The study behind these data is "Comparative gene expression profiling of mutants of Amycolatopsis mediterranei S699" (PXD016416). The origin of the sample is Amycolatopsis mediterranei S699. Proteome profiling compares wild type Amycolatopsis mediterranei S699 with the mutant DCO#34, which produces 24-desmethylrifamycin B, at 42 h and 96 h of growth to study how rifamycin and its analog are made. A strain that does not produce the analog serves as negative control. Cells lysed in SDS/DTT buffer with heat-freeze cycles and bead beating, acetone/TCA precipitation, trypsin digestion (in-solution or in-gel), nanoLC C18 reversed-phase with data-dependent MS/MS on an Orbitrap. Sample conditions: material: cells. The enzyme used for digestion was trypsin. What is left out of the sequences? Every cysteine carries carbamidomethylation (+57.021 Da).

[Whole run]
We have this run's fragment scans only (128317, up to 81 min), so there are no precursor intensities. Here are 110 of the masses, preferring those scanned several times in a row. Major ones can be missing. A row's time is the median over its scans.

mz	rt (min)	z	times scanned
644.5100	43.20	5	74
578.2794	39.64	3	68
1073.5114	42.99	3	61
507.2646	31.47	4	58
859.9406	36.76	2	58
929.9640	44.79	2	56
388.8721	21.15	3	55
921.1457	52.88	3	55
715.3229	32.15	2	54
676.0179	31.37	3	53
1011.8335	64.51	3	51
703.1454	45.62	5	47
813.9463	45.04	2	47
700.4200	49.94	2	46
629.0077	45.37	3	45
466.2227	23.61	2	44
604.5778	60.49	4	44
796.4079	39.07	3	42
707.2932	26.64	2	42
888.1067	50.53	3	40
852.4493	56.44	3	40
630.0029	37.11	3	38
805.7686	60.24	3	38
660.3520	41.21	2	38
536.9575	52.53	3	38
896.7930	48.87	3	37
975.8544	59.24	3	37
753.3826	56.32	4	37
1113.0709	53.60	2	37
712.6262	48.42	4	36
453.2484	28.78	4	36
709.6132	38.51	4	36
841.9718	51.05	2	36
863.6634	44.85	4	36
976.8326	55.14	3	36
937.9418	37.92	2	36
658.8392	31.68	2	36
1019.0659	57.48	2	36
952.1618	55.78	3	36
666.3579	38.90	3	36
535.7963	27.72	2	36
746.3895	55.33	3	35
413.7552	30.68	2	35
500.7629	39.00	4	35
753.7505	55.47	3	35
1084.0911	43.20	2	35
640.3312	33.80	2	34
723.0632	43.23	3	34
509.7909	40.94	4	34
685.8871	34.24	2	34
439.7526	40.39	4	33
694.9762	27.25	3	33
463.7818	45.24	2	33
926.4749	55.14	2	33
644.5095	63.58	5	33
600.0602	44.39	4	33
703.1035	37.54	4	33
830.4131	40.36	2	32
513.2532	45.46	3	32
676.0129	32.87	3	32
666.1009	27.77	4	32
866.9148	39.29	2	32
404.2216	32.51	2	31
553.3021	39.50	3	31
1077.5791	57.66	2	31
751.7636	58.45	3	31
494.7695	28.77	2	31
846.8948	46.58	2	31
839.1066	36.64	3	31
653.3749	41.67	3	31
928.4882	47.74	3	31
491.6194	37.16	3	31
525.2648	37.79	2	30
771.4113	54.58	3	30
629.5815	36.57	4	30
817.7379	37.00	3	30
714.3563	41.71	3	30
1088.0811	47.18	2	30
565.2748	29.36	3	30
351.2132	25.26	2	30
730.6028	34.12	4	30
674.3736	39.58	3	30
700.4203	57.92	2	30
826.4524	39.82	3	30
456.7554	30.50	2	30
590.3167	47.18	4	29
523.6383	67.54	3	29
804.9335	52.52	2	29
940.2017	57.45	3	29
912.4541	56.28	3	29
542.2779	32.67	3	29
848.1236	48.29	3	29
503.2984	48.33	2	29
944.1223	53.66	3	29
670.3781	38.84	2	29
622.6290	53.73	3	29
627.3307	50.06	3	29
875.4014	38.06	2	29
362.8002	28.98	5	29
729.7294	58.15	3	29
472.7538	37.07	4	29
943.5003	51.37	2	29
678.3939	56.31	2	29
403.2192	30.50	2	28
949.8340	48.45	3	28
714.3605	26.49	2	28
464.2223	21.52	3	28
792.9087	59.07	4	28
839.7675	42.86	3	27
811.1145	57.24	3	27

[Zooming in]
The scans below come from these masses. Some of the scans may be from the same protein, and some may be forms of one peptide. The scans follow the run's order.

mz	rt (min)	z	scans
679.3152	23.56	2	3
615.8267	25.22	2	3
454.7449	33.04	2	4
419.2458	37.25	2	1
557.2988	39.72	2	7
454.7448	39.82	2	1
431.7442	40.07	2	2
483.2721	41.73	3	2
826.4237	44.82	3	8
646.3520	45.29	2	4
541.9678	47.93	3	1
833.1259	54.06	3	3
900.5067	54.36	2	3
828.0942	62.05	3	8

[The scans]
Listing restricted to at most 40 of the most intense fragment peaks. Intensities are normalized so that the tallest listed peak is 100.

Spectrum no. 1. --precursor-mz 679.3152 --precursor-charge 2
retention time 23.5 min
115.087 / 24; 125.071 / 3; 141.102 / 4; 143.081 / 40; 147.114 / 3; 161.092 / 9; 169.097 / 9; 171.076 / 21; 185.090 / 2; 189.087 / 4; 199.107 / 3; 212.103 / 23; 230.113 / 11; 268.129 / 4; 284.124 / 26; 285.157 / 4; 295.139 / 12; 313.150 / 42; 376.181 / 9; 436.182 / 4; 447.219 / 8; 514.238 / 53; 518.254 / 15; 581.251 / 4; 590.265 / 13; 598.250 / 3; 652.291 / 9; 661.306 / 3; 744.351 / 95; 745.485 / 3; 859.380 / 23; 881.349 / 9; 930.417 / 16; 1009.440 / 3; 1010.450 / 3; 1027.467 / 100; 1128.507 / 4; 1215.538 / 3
Best match: AASTPADPEAANDK [firm, 99%]
Explained peaks: [(147.114, "y1"), (376.181, "y3"), (447.219, "y4"), (518.254, "y5"), (744.351, "y7"), (859.380, "y8"), (930.417, "y9"), (1027.467, "y10"), (514.238, "y10++"), (1128.507, "y11"), (1215.538, "y12"), (143.081, "b2"), (230.113, "b3"), (1009.440, "y10-H2O"), (1010.450, "y10-NH3"), (125.071, "b2-H2O"), (212.103, "b3-H2O"), (313.150, "b4-H2O"), (115.087, "a2"), (141.102, "int(PA-CO)"), (161.092, "int(ST-CO)"), (169.097, "int(PA)"), (171.076, "int(ST-H2O)"), (189.087, "int(ST)"), (199.107, "int(TP)"), (284.124, "int(PAD)"), (598.250, "int(PEAAND)")]

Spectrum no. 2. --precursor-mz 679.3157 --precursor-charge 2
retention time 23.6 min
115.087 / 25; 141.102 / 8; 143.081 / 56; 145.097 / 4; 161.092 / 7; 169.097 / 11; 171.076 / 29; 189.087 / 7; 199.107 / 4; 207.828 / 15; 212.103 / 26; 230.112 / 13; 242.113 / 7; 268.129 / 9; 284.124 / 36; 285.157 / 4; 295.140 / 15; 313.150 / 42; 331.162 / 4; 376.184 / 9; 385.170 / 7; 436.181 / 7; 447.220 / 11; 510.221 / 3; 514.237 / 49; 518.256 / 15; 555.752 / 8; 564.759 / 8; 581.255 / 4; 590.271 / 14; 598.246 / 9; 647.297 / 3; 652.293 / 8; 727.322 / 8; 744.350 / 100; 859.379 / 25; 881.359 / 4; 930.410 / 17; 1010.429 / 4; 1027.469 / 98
The same precursor as scan 1 and at about the same time. The peaks in common include scan 1's y3, y4, y5, y7, y8, y9, y10 and y10++.
Best match: AASTPADPEAANDK [firm, 99%]
Explained peaks: [(376.184, "y3"), (447.220, "y4"), (518.256, "y5"), (647.297, "y6"), (744.350, "y7"), (859.379, "y8"), (930.410, "y9"), (1027.469, "y10"), (514.237, "y10++"), (564.759, "y11++"), (143.081, "b2"), (230.112, "b3"), (331.162, "b4"), (727.322, "y7-NH3"), (555.752, "y11-H2O++"), (212.103, "b3-H2O"), (313.150, "b4-H2O"), (115.087, "a2"), (141.102, "int(PA-CO)"), (161.092, "int(ST-CO)"), (169.097, "int(PA)"), (171.076, "int(ST-H2O)"), (189.087, "int(ST)"), (199.107, "int(TP)"), (284.124, "int(PAD)"), (385.170, "int(TPAD)"), (510.221, "int(PADPE)"), (581.255, "int(PADPEA)"), (598.246, "int(PEAAND)")]

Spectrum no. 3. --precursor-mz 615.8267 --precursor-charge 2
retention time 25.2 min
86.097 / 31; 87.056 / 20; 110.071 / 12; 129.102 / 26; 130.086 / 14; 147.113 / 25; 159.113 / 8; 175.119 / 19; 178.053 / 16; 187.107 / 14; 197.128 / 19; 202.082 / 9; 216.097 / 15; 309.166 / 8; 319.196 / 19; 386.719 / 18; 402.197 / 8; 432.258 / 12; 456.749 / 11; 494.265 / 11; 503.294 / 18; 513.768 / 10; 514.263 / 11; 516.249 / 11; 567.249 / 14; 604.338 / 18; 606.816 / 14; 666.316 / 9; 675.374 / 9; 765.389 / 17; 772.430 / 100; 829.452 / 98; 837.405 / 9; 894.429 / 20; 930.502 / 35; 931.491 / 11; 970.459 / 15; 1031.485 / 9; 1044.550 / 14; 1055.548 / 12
Best match: VSNTGPATATGVR [firm, 99%]
Explained peaks: [(175.119, "y1"), (432.258, "y4"), (503.294, "y5"), (604.338, "y6"), (675.374, "y7"), (772.430, "y8"), (386.719, "y8++"), (829.452, "y9"), (930.502, "y10"), (1044.550, "y11"), (187.107, "b2"), (402.197, "b4"), (456.749, "y10-H2O++"), (513.768, "y11-H2O++"), (514.263, "y11-NH3++"), (159.113, "a2"), (606.816, "p-H2O++"), (202.082, "int(SN)"), (216.097, "int(NT)"), (87.056, "immonium N")]

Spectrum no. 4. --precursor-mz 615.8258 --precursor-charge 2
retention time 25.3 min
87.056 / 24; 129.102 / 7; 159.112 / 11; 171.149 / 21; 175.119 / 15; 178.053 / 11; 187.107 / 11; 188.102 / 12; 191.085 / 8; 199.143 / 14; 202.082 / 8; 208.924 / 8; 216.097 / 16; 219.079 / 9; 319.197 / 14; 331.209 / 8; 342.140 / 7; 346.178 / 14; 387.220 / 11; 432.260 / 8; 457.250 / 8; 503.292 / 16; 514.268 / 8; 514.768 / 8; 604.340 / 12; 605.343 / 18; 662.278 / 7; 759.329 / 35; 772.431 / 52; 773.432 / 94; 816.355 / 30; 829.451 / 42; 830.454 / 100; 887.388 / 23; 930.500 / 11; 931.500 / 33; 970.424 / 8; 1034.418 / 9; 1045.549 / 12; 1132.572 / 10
The same precursor as scan 3 and at about the same time. The peaks in common include that scan's b2, y1, y4, y5, y6, y8, y9 and y10.
Best match: VSNTGPATATGVR [firm, 99%]
Explained peaks: [(175.119, "y1"), (331.209, "y3"), (432.260, "y4"), (503.292, "y5"), (604.340, "y6"), (772.431, "y8"), (829.451, "y9"), (930.500, "y10"), (187.107, "b2"), (159.112, "a2"), (87.056, "immonium N")]

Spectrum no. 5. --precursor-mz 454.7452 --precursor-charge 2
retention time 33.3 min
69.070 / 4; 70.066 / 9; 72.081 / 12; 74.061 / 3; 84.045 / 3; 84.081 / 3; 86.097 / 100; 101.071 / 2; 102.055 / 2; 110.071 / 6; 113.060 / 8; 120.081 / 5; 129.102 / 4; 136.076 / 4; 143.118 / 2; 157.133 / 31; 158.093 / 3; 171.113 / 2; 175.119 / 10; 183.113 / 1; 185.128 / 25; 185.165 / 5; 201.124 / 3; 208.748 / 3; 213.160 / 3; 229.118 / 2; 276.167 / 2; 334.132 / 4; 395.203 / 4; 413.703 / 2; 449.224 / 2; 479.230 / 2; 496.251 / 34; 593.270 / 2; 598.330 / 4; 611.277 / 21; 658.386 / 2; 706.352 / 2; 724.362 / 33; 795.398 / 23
Best match: IALDTGYR [firm, 99%]
Explained peaks: [(175.119, "y1"), (395.203, "y3"), (496.251, "y4"), (611.277, "y5"), (724.362, "y6"), (795.398, "y7"), (185.128, "b2"), (158.093, "y1-NH3"), (593.270, "y5-H2O"), (706.352, "y6-H2O"), (157.133, "a2"), (201.124, "int(LD-CO)"), (229.118, "int(LD)"), (74.061, "immonium T"), (86.097, "immonium L/I"), (136.076, "immonium Y")]

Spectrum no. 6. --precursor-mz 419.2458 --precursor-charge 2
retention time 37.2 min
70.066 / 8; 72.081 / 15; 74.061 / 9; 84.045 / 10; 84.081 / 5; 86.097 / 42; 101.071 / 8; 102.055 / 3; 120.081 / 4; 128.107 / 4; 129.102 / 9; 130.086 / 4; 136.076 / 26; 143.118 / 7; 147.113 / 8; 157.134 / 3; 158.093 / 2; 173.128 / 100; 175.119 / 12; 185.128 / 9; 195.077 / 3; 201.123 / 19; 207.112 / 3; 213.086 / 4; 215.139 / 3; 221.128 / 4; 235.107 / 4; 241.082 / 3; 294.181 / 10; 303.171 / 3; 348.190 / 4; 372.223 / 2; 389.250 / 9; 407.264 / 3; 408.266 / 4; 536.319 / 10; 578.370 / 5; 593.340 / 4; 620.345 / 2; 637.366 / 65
Best match: TVTFTLR [firm, 99%]
Explained peaks: [(175.119, "y1"), (389.250, "y3"), (536.319, "y4"), (637.366, "y5"), (201.123, "b2"), (158.093, "y1-NH3"), (372.223, "y3-NH3"), (620.345, "y5-NH3"), (74.061, "a1"), (173.128, "a2"), (215.139, "int(TL)"), (348.190, "int(VTF)"), (72.081, "immonium V"), (86.097, "immonium L/I"), (120.081, "immonium F")]

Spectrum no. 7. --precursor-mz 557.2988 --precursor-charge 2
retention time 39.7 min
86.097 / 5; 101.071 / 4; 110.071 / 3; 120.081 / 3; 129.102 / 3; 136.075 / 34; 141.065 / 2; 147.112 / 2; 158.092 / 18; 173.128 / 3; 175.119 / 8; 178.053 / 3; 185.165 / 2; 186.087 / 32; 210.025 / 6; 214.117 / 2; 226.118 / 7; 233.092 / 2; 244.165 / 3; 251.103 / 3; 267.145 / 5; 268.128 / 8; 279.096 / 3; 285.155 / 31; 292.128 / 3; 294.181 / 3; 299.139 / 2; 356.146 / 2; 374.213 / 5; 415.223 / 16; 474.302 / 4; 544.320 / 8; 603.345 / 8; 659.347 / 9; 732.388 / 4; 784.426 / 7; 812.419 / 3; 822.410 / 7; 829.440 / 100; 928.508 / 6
Best match: NAVPEESLVR [firm, 99%]
Explained peaks: [(175.119, "y1"), (474.302, "y4"), (603.345, "y5"), (732.388, "y6"), (829.440, "y7"), (415.223, "y7++"), (928.508, "y8"), (186.087, "b2"), (285.155, "b3"), (812.419, "y7-NH3"), (267.145, "b3-H2O"), (268.128, "b3-NH3"), (158.092, "a2"), (356.146, "int(PEE)"), (86.097, "immonium L/I")]
Likely interfering peptide: AGYYDGIGAAR, 2+, precursor 557.27. Ions: b3 292.128, y4 374.213, y6 544.320, y7 659.347, y8 822.410

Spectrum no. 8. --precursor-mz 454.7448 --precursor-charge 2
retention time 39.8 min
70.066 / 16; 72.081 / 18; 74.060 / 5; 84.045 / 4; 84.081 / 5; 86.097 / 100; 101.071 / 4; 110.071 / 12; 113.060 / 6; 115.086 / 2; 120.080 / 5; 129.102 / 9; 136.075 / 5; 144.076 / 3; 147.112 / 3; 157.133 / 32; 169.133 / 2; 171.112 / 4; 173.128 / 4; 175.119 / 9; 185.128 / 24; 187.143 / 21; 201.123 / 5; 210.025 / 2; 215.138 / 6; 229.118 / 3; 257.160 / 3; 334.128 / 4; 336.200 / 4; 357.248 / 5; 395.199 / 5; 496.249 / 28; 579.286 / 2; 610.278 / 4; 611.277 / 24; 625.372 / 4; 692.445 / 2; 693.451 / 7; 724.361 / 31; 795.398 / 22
Same precursor as scan 5, but 7 min later. Shared peaks include that scan's b2, y1, y3, y4, y5, y6 and y7.
Best match: IALDTGYR [firm, 99%]
Explained peaks: [(175.119, "y1"), (395.199, "y3"), (496.249, "y4"), (611.277, "y5"), (724.361, "y6"), (795.398, "y7"), (185.128, "b2"), (157.133, "a2"), (201.123, "int(LD-CO)"), (229.118, "int(LD)"), (74.060, "immonium T"), (86.097, "immonium L/I"), (136.075, "immonium Y")]

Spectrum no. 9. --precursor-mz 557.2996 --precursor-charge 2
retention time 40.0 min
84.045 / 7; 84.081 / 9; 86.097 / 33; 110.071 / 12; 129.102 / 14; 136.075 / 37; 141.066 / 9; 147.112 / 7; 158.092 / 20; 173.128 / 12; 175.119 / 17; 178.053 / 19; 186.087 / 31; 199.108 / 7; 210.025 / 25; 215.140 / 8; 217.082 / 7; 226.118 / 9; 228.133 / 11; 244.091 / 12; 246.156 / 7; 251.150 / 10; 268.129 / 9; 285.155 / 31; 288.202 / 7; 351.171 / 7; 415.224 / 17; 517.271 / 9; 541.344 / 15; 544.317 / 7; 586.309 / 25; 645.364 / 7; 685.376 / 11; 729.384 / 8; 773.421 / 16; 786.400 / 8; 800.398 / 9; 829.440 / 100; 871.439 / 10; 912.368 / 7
The same precursor as scan 7 and at about the same time. Recurring here: that scan's b2, b3, y1, y7 and y7++.
Best match: NAVPEESLVR [good, 90%]
Explained peaks: [(175.119, "y1"), (829.440, "y7"), (415.224, "y7++"), (186.087, "b2"), (285.155, "b3"), (268.129, "b3-NH3"), (158.092, "a2"), (217.082, "int(ES)"), (84.045, "immonium E-H2O"), (86.097, "immonium L/I")]

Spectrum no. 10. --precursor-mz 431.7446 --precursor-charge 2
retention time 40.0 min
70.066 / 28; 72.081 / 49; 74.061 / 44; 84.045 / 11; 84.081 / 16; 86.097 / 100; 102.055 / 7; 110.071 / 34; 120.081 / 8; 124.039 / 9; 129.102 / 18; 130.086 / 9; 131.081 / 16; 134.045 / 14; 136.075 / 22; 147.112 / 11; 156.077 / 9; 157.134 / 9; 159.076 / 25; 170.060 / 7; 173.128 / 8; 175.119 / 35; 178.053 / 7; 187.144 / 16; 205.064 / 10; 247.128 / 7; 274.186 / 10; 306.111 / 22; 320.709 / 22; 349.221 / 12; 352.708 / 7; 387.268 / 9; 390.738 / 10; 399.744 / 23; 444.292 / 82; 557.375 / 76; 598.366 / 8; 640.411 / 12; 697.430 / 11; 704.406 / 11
Best match: TGM[Oxidation]LGLVR [firm, 99%]
Explained peaks: [(175.119, "y1"), (274.186, "y2"), (387.268, "y3"), (444.292, "y4"), (557.375, "y5"), (704.406, "y6"), (352.708, "y6++"), (159.076, "b2"), (306.111, "b3"), (640.411, "y6-CH4SO"), (320.709, "y6-CH4SO++"), (697.430, "y7-CH4SO"), (74.061, "a1"), (131.081, "a2"), (399.744, "p-CH4SO++"), (205.064, "int(GM[Oxidation])"), (72.081, "immonium V"), (86.097, "immonium L/I")]

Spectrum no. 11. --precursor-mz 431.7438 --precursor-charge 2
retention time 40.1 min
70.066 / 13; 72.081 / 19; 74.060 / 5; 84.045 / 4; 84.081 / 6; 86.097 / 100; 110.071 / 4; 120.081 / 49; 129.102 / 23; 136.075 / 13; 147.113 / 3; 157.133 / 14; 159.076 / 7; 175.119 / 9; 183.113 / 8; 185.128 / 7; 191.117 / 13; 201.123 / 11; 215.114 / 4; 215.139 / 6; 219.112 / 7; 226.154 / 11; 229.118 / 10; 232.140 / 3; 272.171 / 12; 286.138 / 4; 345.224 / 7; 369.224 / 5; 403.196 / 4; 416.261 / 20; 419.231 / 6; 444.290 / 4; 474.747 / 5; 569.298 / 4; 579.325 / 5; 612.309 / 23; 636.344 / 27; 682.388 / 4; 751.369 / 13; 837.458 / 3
Same precursor as scan 10 and at about the same time. Recurring here: scan 10's b2, y1 and y4.
Best match: TGM[Oxidation]LGLVR [good, 90%]
Explained peaks: [(175.119, "y1"), (444.290, "y4"), (159.076, "b2"), (74.060, "a1"), (72.081, "immonium V"), (86.097, "immonium L/I")]

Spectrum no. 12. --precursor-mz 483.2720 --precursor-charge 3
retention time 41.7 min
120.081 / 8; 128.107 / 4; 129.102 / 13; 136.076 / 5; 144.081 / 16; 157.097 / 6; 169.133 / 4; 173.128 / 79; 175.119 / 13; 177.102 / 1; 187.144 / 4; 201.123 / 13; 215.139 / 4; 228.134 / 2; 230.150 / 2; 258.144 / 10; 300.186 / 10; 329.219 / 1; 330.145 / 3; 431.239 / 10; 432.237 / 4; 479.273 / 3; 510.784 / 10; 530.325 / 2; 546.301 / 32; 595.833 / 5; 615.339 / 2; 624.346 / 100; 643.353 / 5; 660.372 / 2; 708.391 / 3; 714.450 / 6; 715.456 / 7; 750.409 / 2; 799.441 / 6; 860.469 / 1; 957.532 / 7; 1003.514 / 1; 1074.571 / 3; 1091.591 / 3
Best match: SIGVAGFGVSELRR [good, 90%]
Explained peaks: [(175.119, "y1"), (660.372, "y5"), (510.784, "y9++"), (1091.591, "y10"), (546.301, "y10++"), (595.833, "y11++"), (624.346, "y12++"), (201.123, "b2"), (258.144, "b3"), (643.353, "y5-NH3"), (799.441, "y7-NH3"), (1074.571, "y10-NH3"), (615.339, "y12-H2O++"), (173.128, "a2"), (230.150, "a3"), (129.102, "int(GV-CO)"), (157.097, "int(GV)"), (228.134, "int(GVA)"), (120.081, "immonium F")]

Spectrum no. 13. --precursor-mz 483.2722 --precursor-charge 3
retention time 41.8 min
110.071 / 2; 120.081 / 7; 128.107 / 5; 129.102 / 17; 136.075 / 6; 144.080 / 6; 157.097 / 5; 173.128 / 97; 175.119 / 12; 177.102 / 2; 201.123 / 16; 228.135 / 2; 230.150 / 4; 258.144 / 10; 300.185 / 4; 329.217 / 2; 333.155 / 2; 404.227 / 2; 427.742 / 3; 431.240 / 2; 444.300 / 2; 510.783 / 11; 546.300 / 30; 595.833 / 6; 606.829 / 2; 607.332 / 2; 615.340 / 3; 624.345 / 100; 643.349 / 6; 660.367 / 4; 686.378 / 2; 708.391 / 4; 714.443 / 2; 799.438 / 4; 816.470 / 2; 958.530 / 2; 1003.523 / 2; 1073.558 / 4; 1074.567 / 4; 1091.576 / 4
The same precursor as scan 12 and at about the same time. Shared peaks include that scan's b3, y1, y5, y9++, y10, y10++, y11++ and y12++.
Best match: SIGVAGFGVSELRR [firm, 99%]
Explained peaks: [(175.119, "y1"), (444.300, "y3"), (660.367, "y5"), (816.470, "y7"), (510.783, "y9++"), (1091.576, "y10"), (546.300, "y10++"), (595.833, "y11++"), (624.345, "y12++"), (201.123, "b2"), (258.144, "b3"), (643.349, "y5-NH3"), (799.438, "y7-NH3"), (1003.523, "y9-NH3"), (1074.567, "y10-NH3"), (615.340, "y12-H2O++"), (173.128, "a2"), (230.150, "a3"), (129.102, "int(GV-CO)"), (157.097, "int(GV)"), (228.135, "int(GVA)"), (333.155, "int(AGFG)"), (120.081, "immonium F")]

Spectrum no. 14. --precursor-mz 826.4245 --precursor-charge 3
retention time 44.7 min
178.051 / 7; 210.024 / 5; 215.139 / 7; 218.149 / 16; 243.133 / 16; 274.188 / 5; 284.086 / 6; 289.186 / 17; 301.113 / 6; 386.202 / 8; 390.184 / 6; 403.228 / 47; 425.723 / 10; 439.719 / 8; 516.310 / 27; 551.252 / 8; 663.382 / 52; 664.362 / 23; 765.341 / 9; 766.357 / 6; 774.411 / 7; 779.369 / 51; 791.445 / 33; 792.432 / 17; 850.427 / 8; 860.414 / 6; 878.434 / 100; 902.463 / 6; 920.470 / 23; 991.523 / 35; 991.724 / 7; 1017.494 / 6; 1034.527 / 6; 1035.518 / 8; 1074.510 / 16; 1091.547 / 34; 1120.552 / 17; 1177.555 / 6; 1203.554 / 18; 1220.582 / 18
Best match: not identified

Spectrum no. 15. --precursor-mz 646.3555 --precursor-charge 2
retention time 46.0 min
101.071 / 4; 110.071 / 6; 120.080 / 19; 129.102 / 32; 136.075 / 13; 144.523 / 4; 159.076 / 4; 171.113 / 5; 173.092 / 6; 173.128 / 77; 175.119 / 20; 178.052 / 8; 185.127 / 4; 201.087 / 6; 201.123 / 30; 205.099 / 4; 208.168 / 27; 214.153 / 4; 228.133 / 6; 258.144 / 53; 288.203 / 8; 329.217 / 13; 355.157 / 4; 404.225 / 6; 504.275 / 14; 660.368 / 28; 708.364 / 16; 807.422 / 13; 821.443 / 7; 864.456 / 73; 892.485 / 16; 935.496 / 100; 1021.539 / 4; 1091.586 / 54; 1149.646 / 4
Against scan 12, the neutral mass is about 156.10 Da lighter. The peaks in common include scan 12's b2, b3 and y1. Moved by the same mass: scan 12's y5 to 504.275 (y4 here), y10 to 935.496 (y9 here).
Best match: SIGVAGFGVSELR [firm, 99%]
Explained peaks: [(175.119, "y1"), (288.203, "y2"), (504.275, "y4"), (660.368, "y6"), (404.225, "y7++"), (864.456, "y8"), (935.496, "y9"), (1091.586, "y11"), (201.123, "b2"), (258.144, "b3"), (173.128, "a2"), (171.113, "int(IG)"), (205.099, "int(GF)"), (228.133, "int(GVA)"), (120.080, "immonium F")]

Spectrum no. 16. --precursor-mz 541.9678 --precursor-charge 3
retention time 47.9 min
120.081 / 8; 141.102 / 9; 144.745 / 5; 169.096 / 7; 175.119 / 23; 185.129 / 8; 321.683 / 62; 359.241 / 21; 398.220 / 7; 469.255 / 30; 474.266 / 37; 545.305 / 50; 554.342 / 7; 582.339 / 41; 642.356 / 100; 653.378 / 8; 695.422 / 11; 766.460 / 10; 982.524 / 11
Best match: IAFHLLATDPADIAR [firm, 99%]
Explained peaks: [(175.119, "y1"), (359.241, "y3"), (474.266, "y4"), (545.305, "y5"), (642.356, "y6"), (321.683, "y6++"), (185.129, "b2"), (469.255, "b4"), (582.339, "b5"), (695.422, "b6"), (766.460, "b7"), (982.524, "b9"), (554.342, "a5"), (141.102, "int(PA-CO)"), (169.096, "int(PA)"), (398.220, "int(FHL)"), (120.081, "immonium F")]

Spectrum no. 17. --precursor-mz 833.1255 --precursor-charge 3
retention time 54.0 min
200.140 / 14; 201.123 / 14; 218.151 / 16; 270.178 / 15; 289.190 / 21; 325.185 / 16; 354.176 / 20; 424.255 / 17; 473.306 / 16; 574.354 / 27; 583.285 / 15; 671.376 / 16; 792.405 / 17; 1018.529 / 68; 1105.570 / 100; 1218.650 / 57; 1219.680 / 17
Best match: GIVTAAASPAANAALLSDETVTALAAK [good, 90%]
Explained peaks: [(218.151, "y2"), (289.190, "y3"), (473.306, "y5"), (574.354, "y6"), (1018.529, "y10"), (1105.570, "y11"), (1218.650, "y12"), (270.178, "b3"), (671.376, "b8"), (200.140, "y2-H2O"), (201.123, "y2-NH3"), (424.255, "b5-H2O"), (354.176, "int(PAAN)")]

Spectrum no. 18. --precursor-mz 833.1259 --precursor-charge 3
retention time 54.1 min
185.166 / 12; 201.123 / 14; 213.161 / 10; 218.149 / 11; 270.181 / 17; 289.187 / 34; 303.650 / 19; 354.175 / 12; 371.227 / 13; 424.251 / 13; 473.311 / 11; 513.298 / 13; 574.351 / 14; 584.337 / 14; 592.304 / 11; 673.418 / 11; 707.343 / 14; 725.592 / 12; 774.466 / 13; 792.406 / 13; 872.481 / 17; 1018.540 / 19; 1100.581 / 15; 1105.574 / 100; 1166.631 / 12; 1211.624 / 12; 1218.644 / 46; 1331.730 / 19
Same precursor as scan 17 and at about the same time. Recurring here: that scan's b3, y2, y3, y5, y6, y10, y11 and y12.
Best match: GIVTAAASPAANAALLSDETVTALAAK [firm, 99%]
Explained peaks: [(218.149, "y2"), (289.187, "y3"), (473.311, "y5"), (574.351, "y6"), (673.418, "y7"), (774.466, "y8"), (1018.540, "y10"), (1105.574, "y11"), (1218.644, "y12"), (1331.730, "y13"), (270.181, "b3"), (371.227, "b4"), (513.298, "b6"), (584.337, "b7"), (1166.631, "b14"), (201.123, "y2-NH3"), (424.251, "b5-H2O"), (185.166, "int(IV-CO)"), (213.161, "int(IV)"), (354.175, "int(PAAN)")]

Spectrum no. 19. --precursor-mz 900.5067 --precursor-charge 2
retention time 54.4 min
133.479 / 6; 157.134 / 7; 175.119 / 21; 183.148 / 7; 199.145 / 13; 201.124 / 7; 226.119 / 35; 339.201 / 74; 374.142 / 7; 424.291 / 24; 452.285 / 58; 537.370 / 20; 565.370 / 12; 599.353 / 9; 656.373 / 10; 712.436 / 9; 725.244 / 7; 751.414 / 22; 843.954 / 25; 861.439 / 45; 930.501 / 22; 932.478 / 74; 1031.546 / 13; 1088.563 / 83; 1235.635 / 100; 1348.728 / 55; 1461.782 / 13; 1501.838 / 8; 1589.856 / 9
Best match: IPQLLFGVAGLSAAETGR [firm, 99%]
Explained peaks: [(175.119, "y1"), (861.439, "y9"), (932.478, "y10"), (1031.546, "y11"), (1088.563, "y12"), (1235.635, "y13"), (1348.728, "y14"), (1589.856, "y16"), (843.954, "y17++"), (339.201, "b3"), (452.285, "b4"), (565.370, "b5"), (712.436, "b6"), (183.148, "a2"), (424.291, "a4"), (537.370, "a5"), (201.124, "int(LS)"), (226.119, "int(PQ)"), (599.353, "int(PQLLF)"), (656.373, "int(PQLLFG)")]

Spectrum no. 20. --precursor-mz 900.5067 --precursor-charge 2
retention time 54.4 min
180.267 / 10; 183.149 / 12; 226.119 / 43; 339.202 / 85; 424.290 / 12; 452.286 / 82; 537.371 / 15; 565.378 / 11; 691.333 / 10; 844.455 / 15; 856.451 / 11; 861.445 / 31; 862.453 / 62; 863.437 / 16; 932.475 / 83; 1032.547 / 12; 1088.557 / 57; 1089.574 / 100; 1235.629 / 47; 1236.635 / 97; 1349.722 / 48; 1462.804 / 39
The same precursor as scan 19 and at about the same time. The peaks in common include scan 19's b3, b4, b5, y9, y10, y12 and y13.
Best match: IPQLLFGVAGLSAAETGR [good, 90%]
Explained peaks: [(691.333, "y7"), (861.445, "y9"), (932.475, "y10"), (1088.557, "y12"), (1235.629, "y13"), (339.202, "b3"), (452.286, "b4"), (565.378, "b5"), (183.149, "a2"), (424.290, "a4"), (537.371, "a5"), (226.119, "int(PQ)")]

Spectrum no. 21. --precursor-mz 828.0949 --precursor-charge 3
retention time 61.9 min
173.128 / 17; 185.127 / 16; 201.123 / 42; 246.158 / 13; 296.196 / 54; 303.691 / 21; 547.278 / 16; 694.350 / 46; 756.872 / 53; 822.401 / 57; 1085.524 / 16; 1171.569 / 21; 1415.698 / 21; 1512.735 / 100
Best match: ISLAVDDQKPPFSYVQFTAEAR [good, 90%]
Explained peaks: [(246.158, "y2"), (547.278, "y5"), (694.350, "y6"), (822.401, "y7"), (1171.569, "y10"), (1415.698, "y12"), (1512.735, "y13"), (756.872, "y13++"), (201.123, "b2"), (296.196, "b3-H2O"), (173.128, "a2"), (185.127, "int(LA)")]

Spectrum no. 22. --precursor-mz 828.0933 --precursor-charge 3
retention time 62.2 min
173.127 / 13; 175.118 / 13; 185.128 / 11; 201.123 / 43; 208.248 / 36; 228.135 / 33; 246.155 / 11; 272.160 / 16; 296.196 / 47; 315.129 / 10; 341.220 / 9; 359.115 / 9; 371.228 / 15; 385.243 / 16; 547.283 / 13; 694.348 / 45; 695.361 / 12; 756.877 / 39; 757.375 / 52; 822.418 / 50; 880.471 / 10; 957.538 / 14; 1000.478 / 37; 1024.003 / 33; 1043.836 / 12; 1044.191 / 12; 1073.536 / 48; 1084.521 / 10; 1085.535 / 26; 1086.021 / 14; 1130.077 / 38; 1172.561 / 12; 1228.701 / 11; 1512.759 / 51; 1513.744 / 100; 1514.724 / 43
Same precursor as scan 21 and at about the same time. Recurring here: scan 21's b2, y2, y5, y6, y7, y13 and y13++.
Best match: ISLAVDDQKPPFSYVQFTAEAR [good, 90%]
Explained peaks: [(175.118, "y1"), (246.155, "y2"), (547.283, "y5"), (694.348, "y6"), (822.418, "y7"), (1512.759, "y13"), (756.877, "y13++"), (201.123, "b2"), (385.243, "b4"), (296.196, "b3-H2O"), (173.127, "a2"), (272.160, "int(SLA)"), (371.228, "int(SLAV)"), (757.375, "y13++ 13C")]

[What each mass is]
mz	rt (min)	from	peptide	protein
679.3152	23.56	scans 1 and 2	AASTPADPEAANDK	DUF11 domain-containing protein (A0A9R0NQK6)
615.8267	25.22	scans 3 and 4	VSNTGPATATGVR	DUF11 domain-containing protein (A0A9R0NQK6)
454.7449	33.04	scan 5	IALDTGYR	Aldo/keto reductase (A0A9R0UAD8)
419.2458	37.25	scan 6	TVTFTLR	DUF11 domain-containing protein (A0A9R0NQK6)
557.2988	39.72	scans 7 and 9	NAVPEESLVR	Pyridoxamine 5'-phosphate oxidase (A0A9R0U872)
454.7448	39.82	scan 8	IALDTGYR	Aldo/keto reductase (A0A9R0UAD8)
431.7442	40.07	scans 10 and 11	TGM[Oxidation]LGLVR	Pyridoxamine 5'-phosphate oxidase (A0A9R0U872)
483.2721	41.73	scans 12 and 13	SIGVAGFGVSELRR	Aldo/keto reductase (A0A9R0UAD8)
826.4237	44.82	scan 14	no label	-
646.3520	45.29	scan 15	SIGVAGFGVSELR	Aldo/keto reductase (A0A9R0UAD8)
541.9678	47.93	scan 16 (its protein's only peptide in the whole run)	IAFHLLATDPADIAR	recR (rests on one peptide)
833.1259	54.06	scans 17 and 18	GIVTAAASPAANAALLSDETVTALAAK	Aldo/keto reductase (A0A9R0UAD8)
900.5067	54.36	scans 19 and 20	IPQLLFGVAGLSAAETGR	Aldo/keto reductase (A0A9R0UAD8)
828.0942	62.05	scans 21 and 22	ISLAVDDQKPPFSYVQFTAEAR	Pyridoxamine 5'-phosphate oxidase (A0A9R0U872)

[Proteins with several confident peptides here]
- Scans 1, 2, 3, 4 and 6: 3 peptides of DUF11 domain-containing protein (RAM_01640, A0A9R0NQK6). These scans cover residues 104-110, 173-185 and 245-258 of its 273 residues.
- Scans 5, 8, 12, 13, 15, 17, 18, 19 and 20: 5 peptides of Aldo/keto reductase (RAM_25335, A0A9R0UAD8). These scans cover residues 15-32, 36-43, 129-142 and 175-201 of its 259 residues.
- Scans 7, 9, 10, 11, 21 and 22: 3 peptides of Pyridoxamine 5'-phosphate oxidase (RAM_14175, A0A9R0U872). These scans cover residues 19-26, 69-90 and 122-131 of its 145 residues.